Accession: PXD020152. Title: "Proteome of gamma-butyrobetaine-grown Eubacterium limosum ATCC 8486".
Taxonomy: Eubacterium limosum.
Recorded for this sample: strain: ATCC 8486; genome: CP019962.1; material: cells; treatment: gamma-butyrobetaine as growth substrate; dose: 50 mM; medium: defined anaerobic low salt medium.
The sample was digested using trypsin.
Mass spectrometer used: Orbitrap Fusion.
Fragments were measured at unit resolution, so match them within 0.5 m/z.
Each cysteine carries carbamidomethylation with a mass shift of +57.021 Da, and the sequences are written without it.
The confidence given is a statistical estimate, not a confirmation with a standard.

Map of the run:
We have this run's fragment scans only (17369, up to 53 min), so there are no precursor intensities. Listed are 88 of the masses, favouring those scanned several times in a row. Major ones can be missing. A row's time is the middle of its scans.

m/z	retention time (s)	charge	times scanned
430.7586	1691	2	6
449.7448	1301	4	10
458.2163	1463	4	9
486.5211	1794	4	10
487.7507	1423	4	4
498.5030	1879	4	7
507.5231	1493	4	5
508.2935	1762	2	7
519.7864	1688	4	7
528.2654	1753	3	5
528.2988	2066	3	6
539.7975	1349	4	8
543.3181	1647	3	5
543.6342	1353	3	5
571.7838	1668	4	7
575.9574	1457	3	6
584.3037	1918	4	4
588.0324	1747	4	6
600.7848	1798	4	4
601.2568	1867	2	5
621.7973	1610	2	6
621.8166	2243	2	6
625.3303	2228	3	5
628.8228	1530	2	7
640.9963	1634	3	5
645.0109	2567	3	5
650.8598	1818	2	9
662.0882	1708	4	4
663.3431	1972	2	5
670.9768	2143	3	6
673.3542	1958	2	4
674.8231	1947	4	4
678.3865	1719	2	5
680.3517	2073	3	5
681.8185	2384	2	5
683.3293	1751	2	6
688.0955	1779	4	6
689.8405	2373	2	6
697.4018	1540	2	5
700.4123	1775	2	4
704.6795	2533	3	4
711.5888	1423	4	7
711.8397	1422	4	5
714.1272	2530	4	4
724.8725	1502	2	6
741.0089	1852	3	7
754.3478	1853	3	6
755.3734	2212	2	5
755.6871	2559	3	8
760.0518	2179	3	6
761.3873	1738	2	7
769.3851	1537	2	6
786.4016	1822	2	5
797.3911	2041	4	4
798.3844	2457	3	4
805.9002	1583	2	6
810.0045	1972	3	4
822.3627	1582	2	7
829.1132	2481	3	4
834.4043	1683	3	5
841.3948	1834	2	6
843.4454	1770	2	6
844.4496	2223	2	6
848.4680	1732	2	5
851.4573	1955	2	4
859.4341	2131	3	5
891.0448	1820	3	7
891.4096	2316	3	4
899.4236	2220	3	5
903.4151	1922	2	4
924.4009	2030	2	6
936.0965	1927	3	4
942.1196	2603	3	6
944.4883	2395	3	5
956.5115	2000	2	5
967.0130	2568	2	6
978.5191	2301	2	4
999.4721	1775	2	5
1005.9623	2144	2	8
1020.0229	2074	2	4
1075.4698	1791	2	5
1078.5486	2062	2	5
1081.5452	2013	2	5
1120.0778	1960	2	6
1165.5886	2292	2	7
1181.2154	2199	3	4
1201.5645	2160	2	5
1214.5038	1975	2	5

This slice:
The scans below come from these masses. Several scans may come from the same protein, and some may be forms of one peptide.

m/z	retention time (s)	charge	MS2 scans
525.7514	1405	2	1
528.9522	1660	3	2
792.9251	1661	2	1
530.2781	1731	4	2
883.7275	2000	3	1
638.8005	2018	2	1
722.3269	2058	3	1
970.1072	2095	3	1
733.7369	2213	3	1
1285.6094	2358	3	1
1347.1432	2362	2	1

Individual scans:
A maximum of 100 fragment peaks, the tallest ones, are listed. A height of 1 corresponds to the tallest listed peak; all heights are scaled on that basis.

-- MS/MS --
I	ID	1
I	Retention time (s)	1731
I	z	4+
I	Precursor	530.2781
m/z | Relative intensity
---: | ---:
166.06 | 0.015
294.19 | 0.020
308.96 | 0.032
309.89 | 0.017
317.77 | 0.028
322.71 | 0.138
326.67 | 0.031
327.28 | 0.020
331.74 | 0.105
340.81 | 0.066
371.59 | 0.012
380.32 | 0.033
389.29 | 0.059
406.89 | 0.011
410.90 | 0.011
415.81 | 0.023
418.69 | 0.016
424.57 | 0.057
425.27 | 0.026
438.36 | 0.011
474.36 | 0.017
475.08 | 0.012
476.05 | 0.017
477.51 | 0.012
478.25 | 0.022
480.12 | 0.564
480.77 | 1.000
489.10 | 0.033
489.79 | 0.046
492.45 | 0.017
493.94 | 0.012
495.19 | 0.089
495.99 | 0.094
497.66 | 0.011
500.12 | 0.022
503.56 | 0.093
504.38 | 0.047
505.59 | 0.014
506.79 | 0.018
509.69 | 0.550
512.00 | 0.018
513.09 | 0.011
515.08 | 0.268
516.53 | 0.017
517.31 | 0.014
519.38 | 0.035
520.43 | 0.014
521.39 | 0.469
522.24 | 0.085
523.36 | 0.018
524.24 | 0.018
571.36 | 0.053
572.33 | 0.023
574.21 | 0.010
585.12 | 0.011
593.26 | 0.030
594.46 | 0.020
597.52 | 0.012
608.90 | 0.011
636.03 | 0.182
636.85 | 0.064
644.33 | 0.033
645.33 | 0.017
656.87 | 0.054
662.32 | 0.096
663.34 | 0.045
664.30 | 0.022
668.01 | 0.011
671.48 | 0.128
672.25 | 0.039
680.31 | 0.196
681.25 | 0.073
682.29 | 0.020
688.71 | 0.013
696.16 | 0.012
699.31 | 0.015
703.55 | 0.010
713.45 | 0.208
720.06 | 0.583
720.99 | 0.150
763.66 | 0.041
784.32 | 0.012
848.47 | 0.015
Matches: {"ALHGLTSPAEFNVTKEEFK": "99%"}
From: Sn-glycerol-1-phosphate dehydrogenase (PTZ04_00180, A0ABT5UIC9)
What each peak is: b8²⁺ = 389.29; b10-H2O²⁺ or y12³⁺ = 480.12; y13³⁺ = 509.69; y9²⁺ = 571.36; b6 = 593.26; y10²⁺ = 636.03; y11²⁺ = 671.48; y5 or b7 = 680.31; y12²⁺ or b14²⁺ = 720.06

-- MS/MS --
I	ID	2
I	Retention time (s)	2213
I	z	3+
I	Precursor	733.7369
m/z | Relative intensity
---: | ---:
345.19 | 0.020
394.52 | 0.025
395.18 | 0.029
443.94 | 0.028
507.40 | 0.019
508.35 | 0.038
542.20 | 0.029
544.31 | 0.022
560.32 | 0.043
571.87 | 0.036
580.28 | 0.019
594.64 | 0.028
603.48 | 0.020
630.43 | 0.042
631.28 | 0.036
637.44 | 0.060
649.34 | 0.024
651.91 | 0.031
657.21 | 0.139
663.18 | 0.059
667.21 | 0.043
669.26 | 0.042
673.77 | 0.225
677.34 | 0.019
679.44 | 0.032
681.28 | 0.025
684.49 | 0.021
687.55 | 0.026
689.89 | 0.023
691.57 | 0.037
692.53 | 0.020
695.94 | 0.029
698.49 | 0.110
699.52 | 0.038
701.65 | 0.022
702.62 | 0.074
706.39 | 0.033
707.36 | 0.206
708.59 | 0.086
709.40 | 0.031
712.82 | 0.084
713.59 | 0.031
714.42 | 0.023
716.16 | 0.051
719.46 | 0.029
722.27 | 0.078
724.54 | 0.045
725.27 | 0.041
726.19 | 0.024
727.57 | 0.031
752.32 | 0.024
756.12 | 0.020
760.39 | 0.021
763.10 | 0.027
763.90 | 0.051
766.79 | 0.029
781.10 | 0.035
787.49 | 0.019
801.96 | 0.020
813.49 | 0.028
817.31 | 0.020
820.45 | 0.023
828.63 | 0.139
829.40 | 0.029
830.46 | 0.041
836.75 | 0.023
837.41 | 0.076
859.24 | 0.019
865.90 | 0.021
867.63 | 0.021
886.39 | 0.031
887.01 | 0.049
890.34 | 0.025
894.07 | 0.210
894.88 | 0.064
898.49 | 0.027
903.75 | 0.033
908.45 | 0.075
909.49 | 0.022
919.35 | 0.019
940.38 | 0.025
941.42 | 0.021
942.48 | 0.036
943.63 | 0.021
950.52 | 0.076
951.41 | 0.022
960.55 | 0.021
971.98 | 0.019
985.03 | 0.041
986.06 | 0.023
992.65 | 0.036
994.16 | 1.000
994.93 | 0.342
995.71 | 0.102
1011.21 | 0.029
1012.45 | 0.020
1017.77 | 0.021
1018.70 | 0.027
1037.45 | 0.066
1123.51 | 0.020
Matches: {"LVSLMEDVVADTQKAPELLK": "90%"}
From: Sn-glycerol-1-phosphate dehydrogenase (PTZ04_00180, A0ABT5UIC9)
What each peak is: b5 = 544.31; y12²⁺ or y18-H2O³⁺ = 657.21; y15²⁺ = 828.63; y16²⁺ = 894.07; y18²⁺ = 994.16

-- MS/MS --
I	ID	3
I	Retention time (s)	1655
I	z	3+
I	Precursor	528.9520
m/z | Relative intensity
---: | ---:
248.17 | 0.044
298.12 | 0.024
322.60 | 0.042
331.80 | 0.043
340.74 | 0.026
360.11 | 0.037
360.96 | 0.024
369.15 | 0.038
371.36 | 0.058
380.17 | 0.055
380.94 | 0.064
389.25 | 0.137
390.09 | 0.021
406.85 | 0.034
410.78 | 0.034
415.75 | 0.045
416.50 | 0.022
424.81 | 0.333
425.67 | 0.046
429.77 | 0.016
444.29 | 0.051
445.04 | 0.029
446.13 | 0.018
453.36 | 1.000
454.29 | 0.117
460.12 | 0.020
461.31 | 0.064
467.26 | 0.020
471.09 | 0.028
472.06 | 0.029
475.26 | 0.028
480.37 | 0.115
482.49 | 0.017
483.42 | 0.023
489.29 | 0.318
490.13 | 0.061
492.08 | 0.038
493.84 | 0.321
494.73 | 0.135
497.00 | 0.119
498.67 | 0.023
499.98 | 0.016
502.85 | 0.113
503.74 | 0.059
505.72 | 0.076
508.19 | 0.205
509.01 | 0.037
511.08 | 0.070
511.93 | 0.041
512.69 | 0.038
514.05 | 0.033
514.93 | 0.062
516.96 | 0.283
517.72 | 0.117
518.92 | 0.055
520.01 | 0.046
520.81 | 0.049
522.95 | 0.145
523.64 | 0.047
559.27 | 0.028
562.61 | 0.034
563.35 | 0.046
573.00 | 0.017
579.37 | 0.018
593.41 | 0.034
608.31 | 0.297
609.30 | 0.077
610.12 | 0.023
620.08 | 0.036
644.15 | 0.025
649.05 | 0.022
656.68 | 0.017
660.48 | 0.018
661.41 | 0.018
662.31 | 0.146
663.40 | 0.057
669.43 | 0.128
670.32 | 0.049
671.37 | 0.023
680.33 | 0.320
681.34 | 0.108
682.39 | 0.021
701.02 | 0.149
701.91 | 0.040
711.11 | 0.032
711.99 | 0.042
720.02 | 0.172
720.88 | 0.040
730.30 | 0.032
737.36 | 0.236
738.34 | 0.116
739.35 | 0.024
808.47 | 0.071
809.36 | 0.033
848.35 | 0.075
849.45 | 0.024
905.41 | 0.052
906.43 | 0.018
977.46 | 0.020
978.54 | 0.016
Matches: {"ALHGLTSPAEFNVTK": "99%"}
From: Sn-glycerol-1-phosphate dehydrogenase (PTZ04_00180, A0ABT5UIC9)
What each peak is: y2 = 248.17; b8²⁺ = 389.25; b9²⁺ = 424.81; y8²⁺ = 453.36; y4 = 461.31; b10-H2O²⁺ = 480.37; b10²⁺ = 489.29; y9²⁺ = 497.00; p-H2O³⁺ = 522.95; b6 = 593.41; y5 = 608.31; y5 13C = 609.30; b7-H2O = 662.31; b7-H2O 13C = 663.40; b13²⁺ = 669.43; b7 = 680.33; b7 13C = 681.34; y13²⁺ = 701.02; b14²⁺ = 720.02; y6 = 737.36; y6 13C = 738.34; y7 = 808.47; y7 13C = 809.36; b9 = 848.35; b9 13C = 849.45; y8 = 905.41; y8 13C = 906.43; b10 = 977.46; b10 13C = 978.54

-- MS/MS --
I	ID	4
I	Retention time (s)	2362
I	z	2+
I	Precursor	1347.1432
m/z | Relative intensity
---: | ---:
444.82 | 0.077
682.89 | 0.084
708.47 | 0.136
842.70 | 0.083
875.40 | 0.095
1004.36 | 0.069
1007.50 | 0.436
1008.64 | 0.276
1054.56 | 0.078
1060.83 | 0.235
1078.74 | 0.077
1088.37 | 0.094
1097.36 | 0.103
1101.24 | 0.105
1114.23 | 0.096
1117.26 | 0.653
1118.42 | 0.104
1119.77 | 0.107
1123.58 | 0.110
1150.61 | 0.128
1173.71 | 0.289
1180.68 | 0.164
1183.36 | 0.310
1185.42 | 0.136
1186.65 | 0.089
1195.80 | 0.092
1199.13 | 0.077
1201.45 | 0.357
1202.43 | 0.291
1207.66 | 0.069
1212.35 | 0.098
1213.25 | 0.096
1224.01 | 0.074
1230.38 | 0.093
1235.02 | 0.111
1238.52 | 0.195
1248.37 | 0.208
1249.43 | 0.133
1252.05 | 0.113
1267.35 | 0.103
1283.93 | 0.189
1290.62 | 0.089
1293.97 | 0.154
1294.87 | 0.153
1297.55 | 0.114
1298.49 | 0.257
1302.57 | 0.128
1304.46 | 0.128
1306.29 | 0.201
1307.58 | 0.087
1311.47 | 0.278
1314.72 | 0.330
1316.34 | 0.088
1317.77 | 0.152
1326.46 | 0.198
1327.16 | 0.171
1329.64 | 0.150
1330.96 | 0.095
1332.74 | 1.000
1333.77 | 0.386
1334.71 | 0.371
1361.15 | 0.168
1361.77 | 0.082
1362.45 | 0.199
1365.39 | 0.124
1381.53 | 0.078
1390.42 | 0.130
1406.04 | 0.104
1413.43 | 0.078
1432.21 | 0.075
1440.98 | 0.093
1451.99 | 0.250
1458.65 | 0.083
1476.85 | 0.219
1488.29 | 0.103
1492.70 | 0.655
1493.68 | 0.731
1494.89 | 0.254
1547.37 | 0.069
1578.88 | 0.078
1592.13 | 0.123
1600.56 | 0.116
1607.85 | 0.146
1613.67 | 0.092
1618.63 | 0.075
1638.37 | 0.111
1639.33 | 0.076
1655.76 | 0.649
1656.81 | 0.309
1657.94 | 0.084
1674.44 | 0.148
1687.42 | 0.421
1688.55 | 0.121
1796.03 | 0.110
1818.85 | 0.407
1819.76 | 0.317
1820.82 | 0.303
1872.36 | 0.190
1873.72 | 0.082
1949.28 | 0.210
Matches: {"MSELIN(+0.98)GEYYCPEVGELVLYSVK": "90%"}
From: Sn-glycerol-1-phosphate dehydrogenase (PTZ04_00180, A0ABT5UIC9)
What each peak is: y6 = 708.47; b8 = 875.40; y9 = 1007.50; y9 13C = 1008.64; y19²⁺ = 1117.26; y20²⁺ = 1173.71; b10-H2O = 1183.36; b10 = 1201.45; b10 13C = 1202.43; y12 = 1332.74; y12 13C = 1333.77; b12 = 1458.65; y13 = 1492.70; y13 13C = 1493.68; y14 = 1655.76; y14 13C = 1656.81; y15 = 1818.85; y15 13C = 1819.76

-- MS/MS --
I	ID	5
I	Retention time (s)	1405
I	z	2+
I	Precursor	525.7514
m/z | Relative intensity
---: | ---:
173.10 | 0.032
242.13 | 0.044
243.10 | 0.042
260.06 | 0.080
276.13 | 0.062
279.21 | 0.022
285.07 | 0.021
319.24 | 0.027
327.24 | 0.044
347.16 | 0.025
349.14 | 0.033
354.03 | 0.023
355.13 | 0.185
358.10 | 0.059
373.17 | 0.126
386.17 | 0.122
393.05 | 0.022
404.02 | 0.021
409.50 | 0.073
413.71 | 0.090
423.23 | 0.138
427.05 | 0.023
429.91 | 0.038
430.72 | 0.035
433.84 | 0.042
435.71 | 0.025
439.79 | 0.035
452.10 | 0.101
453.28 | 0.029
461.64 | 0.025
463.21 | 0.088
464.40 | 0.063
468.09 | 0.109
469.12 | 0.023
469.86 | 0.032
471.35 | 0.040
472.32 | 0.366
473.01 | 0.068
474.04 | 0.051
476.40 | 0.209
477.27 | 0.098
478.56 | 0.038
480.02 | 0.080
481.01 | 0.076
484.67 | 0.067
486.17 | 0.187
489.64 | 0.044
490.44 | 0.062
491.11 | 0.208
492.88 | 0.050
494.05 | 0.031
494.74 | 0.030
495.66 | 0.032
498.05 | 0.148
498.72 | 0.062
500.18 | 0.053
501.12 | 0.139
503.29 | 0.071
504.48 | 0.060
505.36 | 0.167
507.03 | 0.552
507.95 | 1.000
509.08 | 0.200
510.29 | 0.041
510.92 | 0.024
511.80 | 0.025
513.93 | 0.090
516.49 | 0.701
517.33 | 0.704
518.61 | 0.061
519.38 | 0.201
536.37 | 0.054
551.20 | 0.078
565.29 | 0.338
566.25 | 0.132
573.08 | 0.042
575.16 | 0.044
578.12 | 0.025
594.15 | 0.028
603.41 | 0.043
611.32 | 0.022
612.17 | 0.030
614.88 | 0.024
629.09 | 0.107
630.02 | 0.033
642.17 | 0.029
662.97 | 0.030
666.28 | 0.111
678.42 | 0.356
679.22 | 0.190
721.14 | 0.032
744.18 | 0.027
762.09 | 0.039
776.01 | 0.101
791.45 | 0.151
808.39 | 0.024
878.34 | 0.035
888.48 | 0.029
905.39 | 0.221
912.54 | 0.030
Matches: {"DGSILSESDK": "99%"}
From: Sn-glycerol-1-phosphate dehydrogenase (PTZ04_00180, A0ABT5UIC9)
What each peak is: b2 = 173.10; b3-H2O = 242.13; b3 = 260.06; y3 = 349.14; b4-H2O = 355.13; b4 = 373.17; b5 = 486.17; p-H2O²⁺ = 516.49; y5 = 565.29; y5 13C = 566.25; y6 = 678.42; y7 = 791.45

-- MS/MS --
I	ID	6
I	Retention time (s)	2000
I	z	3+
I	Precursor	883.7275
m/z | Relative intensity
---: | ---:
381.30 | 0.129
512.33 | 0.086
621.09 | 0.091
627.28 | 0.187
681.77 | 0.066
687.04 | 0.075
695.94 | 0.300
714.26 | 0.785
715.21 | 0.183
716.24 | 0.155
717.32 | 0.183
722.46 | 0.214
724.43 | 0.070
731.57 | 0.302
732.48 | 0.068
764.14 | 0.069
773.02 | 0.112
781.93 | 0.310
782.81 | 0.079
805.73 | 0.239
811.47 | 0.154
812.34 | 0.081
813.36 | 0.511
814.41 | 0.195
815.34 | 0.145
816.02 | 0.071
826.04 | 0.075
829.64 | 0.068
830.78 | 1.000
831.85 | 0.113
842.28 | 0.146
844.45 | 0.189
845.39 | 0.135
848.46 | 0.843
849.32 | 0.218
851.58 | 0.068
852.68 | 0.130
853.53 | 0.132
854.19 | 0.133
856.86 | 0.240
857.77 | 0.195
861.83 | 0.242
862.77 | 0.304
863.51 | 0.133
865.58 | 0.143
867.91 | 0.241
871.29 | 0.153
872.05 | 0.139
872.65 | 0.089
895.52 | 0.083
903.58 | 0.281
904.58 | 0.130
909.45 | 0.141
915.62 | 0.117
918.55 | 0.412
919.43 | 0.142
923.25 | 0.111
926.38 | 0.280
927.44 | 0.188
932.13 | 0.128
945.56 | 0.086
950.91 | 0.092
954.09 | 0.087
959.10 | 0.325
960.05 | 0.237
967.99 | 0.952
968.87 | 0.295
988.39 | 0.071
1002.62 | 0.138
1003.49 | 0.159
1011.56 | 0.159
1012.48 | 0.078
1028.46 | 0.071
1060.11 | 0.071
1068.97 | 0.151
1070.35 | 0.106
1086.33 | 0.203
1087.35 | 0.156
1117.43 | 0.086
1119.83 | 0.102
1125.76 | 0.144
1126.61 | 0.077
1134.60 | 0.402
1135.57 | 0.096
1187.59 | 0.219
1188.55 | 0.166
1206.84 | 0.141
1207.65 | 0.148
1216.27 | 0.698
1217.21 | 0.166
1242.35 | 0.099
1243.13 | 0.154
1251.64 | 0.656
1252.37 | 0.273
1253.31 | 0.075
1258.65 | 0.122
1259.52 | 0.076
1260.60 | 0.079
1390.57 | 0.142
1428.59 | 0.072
Matches: {"GEYGQLHGTCVGMATCIVSDMYAK selected as M+1": "99%"}
From: Sn-glycerol-1-phosphate dehydrogenase (PTZ04_00180, A0ABT5UIC9)
What each peak is: y3 = 381.30; y4 = 512.33; y5 = 627.28; y6 = 714.26; y6 13C = 715.21; b14-H2O²⁺ = 722.46; b14²⁺ = 731.57; b15²⁺ = 781.93; y7 = 813.36; y7 13C = 814.41; b8 = 842.28; b16²⁺ = 861.83; y8-NH3 or b17-H2O²⁺ = 909.45; b17²⁺ = 918.55; y8 = 926.38; y8 13C = 927.44; b18-H2O²⁺ = 959.10; b18²⁺ = 967.99; b19²⁺ = 1011.56; b20-H2O²⁺ = 1060.11; b20²⁺ = 1068.97; y9 or b10-NH3 = 1086.33; b21²⁺ = 1134.60; y10 = 1187.59; y10 13C = 1188.55; b22²⁺ = 1216.27; b23²⁺ = 1251.64; y11 = 1258.65; b13 = 1390.57; y13-H2O = 1428.59

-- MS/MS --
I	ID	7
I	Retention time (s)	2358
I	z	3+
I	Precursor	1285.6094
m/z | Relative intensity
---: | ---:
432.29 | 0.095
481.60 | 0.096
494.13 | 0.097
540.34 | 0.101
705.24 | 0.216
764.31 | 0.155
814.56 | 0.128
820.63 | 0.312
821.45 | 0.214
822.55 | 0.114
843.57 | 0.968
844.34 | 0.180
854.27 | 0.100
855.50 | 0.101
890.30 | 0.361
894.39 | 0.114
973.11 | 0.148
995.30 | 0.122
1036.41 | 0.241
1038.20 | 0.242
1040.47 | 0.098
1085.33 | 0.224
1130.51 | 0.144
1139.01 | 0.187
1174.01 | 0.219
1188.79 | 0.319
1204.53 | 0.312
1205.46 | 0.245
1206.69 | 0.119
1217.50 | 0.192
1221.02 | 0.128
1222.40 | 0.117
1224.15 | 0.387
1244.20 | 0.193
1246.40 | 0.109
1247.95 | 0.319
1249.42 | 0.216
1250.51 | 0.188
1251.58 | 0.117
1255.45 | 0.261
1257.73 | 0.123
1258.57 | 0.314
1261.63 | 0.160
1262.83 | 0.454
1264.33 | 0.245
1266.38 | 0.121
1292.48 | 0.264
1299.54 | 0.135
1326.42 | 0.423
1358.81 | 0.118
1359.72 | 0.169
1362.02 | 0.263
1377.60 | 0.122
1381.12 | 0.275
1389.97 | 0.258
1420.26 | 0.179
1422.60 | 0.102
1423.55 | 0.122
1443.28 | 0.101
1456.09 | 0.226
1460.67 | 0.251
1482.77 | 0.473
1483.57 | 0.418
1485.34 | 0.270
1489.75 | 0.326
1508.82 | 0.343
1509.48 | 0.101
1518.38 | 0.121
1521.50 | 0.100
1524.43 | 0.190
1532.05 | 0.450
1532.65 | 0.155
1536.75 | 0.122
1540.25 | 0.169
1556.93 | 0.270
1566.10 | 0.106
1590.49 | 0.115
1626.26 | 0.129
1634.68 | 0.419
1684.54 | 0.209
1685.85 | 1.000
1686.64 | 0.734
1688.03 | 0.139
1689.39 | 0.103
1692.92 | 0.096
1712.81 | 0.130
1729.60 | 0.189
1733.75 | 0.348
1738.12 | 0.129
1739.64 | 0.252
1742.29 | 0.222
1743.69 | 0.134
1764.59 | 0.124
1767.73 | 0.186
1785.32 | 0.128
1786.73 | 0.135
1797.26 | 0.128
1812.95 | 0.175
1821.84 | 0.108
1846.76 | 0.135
Matches: none found

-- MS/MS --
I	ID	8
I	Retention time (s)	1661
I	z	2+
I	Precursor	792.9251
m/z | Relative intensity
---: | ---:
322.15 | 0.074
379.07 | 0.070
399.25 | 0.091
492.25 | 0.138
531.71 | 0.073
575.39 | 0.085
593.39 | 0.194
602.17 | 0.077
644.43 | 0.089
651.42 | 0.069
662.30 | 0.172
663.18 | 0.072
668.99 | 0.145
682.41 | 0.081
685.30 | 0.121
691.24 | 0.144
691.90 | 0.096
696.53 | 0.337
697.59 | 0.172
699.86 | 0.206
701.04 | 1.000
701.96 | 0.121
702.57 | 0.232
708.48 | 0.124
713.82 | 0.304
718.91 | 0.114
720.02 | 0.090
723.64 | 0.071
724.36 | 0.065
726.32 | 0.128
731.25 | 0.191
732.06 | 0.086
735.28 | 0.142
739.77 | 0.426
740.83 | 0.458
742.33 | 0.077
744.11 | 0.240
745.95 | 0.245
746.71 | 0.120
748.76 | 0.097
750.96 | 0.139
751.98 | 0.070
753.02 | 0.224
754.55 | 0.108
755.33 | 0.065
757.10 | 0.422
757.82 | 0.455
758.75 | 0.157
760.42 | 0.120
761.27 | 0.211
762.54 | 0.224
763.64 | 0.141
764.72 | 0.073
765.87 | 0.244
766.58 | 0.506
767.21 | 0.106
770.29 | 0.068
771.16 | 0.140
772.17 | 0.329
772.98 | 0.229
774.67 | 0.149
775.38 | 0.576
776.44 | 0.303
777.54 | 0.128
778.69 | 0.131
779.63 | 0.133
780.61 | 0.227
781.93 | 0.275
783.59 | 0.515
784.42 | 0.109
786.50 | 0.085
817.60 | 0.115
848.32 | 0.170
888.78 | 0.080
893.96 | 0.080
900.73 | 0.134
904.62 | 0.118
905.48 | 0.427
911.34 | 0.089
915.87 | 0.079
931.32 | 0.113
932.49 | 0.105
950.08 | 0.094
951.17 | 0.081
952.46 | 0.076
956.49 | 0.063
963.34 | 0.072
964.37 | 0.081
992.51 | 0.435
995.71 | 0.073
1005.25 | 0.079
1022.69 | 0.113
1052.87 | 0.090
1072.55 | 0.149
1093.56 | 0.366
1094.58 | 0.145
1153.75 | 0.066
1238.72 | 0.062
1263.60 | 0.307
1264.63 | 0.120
Same neutral mass as scan 3, in a different charge state and at about the same time. Recurring here: that scan's b6, b9, y8 and y13²⁺.
Matches: {"ALHGLTSPAEFNVTK": "99%"}
From: Sn-glycerol-1-phosphate dehydrogenase (PTZ04_00180, A0ABT5UIC9)
What each peak is: b3 = 322.15; b4 = 379.07; b5 = 492.25; b6-H2O = 575.39; b6 = 593.39; b7-H2O = 662.30; b7-H2O 13C = 663.18; y13²⁺ = 701.04; y14²⁺ = 757.82; p-H2O²⁺ = 783.59; b9 = 848.32; y8 = 905.48; y9 = 992.51; y10 = 1093.56; y10 13C = 1094.58; b12 = 1238.72; y12 = 1263.60; y12 13C = 1264.63

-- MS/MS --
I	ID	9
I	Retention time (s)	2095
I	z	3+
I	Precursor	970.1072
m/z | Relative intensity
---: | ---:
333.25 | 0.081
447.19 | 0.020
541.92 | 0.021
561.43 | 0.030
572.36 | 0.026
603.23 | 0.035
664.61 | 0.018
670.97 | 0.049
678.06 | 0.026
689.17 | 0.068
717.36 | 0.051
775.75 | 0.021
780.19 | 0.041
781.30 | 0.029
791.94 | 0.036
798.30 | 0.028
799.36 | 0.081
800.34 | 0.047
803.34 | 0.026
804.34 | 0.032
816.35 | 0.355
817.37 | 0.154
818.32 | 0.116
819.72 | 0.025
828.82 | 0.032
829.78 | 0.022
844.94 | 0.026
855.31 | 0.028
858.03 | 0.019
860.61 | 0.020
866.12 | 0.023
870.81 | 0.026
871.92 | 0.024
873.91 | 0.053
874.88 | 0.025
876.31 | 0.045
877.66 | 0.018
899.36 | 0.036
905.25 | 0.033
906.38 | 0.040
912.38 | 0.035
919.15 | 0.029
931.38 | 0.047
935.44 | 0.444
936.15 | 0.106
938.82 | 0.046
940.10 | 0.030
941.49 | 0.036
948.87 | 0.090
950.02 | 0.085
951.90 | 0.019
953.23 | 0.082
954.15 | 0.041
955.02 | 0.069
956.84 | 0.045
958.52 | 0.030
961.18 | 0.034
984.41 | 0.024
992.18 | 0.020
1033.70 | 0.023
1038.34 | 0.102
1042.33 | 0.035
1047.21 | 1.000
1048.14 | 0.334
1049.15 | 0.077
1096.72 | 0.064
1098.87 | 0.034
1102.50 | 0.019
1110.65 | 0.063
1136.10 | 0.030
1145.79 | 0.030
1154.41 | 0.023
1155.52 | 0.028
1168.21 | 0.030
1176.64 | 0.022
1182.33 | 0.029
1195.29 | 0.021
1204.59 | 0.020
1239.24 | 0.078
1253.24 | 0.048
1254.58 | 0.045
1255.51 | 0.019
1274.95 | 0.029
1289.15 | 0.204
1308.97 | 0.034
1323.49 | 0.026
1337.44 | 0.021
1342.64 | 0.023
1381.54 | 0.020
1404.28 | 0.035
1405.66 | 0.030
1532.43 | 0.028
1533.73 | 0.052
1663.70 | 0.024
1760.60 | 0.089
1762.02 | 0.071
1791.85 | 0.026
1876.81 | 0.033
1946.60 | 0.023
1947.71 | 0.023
Matches: {"MQNDLDVPVQISEEDYDDIQEVDAK": "90%"}
From: Putative PIN and TRAM-domain containing protein (ELLFYP34_03538, A0A6N3EP99)
What each peak is: y3 = 333.25; y5 = 561.43; b12²⁺ = 670.97; b6 = 717.36; b7-NH3 = 799.36; b7-NH3 13C = 800.34; b7 = 816.35; b7 13C = 817.37; y16²⁺ = 948.87; y18-H2O²⁺ or y18-NH3²⁺ = 1038.34; y18²⁺ = 1047.21; y19²⁺ = 1096.72; b19²⁺ = 1110.65; b21²⁺ = 1239.24; b16 = 1876.81

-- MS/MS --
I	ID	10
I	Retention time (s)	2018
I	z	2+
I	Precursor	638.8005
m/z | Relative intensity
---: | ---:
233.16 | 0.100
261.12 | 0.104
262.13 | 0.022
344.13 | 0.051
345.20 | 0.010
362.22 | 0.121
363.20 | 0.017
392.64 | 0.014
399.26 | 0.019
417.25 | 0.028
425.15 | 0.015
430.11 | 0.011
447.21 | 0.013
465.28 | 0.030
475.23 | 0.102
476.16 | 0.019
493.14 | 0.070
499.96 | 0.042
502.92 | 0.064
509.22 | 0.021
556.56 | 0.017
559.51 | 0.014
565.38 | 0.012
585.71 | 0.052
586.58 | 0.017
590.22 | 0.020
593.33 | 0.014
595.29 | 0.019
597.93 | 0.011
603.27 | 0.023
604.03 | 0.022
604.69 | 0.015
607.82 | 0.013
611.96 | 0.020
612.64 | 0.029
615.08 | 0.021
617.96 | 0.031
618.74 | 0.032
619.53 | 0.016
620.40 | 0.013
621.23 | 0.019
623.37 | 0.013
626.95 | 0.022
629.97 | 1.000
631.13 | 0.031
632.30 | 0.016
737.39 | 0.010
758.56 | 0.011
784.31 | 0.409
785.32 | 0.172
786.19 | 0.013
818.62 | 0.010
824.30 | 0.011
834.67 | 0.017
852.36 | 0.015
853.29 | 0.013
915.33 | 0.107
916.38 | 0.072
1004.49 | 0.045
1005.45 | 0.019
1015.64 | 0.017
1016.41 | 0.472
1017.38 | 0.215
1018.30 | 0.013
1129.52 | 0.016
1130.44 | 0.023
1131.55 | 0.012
Matches: {"FLTMPFDYDK": "99%"}
From: Sn-glycerol-1-phosphate dehydrogenase (PTZ04_00180, A0ABT5UIC9)
What each peak is: a2 = 233.16; b2 = 261.12; y2 = 262.13; b3 = 362.22; b3 13C = 363.20; a4 = 465.28; b4-H2O = 475.23; b4-H2O 13C = 476.16; b4 = 493.14; y8²⁺ = 509.22; p-H2O²⁺ = 629.97; y6 = 784.31; y6 13C = 785.32; y7 = 915.33; y7 13C = 916.38; y8 = 1016.41; y8 13C = 1017.38; b9 = 1130.44; b9 13C = 1131.55

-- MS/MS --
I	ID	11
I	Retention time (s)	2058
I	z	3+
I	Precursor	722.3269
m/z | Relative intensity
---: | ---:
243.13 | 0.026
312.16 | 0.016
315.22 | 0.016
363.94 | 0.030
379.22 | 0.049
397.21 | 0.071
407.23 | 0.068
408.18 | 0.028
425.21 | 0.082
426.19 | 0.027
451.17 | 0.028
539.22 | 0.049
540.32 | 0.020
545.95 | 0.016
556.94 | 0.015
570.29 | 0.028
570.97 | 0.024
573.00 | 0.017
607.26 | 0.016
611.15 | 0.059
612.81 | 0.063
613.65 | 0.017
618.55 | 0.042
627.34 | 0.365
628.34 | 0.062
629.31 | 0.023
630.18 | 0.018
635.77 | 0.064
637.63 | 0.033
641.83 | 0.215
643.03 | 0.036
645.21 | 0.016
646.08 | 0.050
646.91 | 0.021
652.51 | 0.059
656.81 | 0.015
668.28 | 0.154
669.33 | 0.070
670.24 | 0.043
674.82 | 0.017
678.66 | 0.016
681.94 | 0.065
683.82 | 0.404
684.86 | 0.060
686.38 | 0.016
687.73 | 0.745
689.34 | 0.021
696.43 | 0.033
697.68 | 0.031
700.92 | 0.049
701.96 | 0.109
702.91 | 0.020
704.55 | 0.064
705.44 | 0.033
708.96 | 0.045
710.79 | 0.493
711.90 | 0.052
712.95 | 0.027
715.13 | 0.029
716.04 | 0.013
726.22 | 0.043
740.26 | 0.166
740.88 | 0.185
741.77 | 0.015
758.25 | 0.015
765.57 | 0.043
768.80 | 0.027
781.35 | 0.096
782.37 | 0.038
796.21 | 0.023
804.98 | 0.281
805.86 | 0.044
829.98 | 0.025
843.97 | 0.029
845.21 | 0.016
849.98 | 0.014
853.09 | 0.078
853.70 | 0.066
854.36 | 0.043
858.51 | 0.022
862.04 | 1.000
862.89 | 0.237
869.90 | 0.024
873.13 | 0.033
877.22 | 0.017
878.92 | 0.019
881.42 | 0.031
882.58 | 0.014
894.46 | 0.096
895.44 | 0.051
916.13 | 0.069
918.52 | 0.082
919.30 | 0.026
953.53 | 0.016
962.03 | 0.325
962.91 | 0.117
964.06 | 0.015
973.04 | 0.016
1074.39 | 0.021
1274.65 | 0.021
Matches: {"ELSINELINHEFDCSCGK": "99%"}
From: Sn-glycerol-1-phosphate dehydrogenase (PTZ04_00180, A0ABT5UIC9)
What each peak is: b2 = 243.13; b4-H2O = 425.21; b4-H2O 13C = 426.19; y4 = 451.17; y9²⁺ = 570.29; y5 = 611.15; y10²⁺ = 627.34; y16³⁺ = 641.83; b6-H2O = 668.28; y11²⁺ = 683.82; y6 = 726.22; y12²⁺ = 740.26; b7-H2O = 781.35; y13²⁺ = 804.98; y14²⁺ = 862.04; b8-H2O = 894.46; y15²⁺ = 918.52; y16²⁺ = 962.03

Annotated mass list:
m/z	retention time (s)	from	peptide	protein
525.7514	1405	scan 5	DGSILSESDK	Sn-glycerol-1-phosphate dehydrogenase (A0ABT5UIC9)
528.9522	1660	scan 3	ALHGLTSPAEFNVTK	Sn-glycerol-1-phosphate dehydrogenase (A0ABT5UIC9)
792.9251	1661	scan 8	ALHGLTSPAEFNVTK	Sn-glycerol-1-phosphate dehydrogenase (A0ABT5UIC9)
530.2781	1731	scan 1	ALHGLTSPAEFNVTKEEFK	Sn-glycerol-1-phosphate dehydrogenase (A0ABT5UIC9)
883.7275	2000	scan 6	GEYGQLHGTCVGMATCIVSDMYAK selected as M+1	Sn-glycerol-1-phosphate dehydrogenase (A0ABT5UIC9)
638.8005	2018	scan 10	FLTMPFDYDK	Sn-glycerol-1-phosphate dehydrogenase (A0ABT5UIC9)
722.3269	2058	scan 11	ELSINELINHEFDCSCGK	Sn-glycerol-1-phosphate dehydrogenase (A0ABT5UIC9)
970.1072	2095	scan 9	MQNDLDVPVQISEEDYDDIQEVDAK	Putative PIN and TRAM-domain containing protein (A0A6N3EP99)
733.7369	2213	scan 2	LVSLMEDVVADTQKAPELLK	Sn-glycerol-1-phosphate dehydrogenase (A0ABT5UIC9)
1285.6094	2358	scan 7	unknown	-
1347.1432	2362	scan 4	MSELIN(+0.98)GEYYCPEVGELVLYSVK	Sn-glycerol-1-phosphate dehydrogenase (A0ABT5UIC9)

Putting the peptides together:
- Scans 1, 2, 3, 4, 5, 6, 8, 10 and 11: 8 peptides of Sn-glycerol-1-phosphate dehydrogenase (PTZ04_00180, A0ABT5UIC9). These scans cover residues 5-22, 52-61, 213-235, 294-327 and 384-422 of its 460 residues.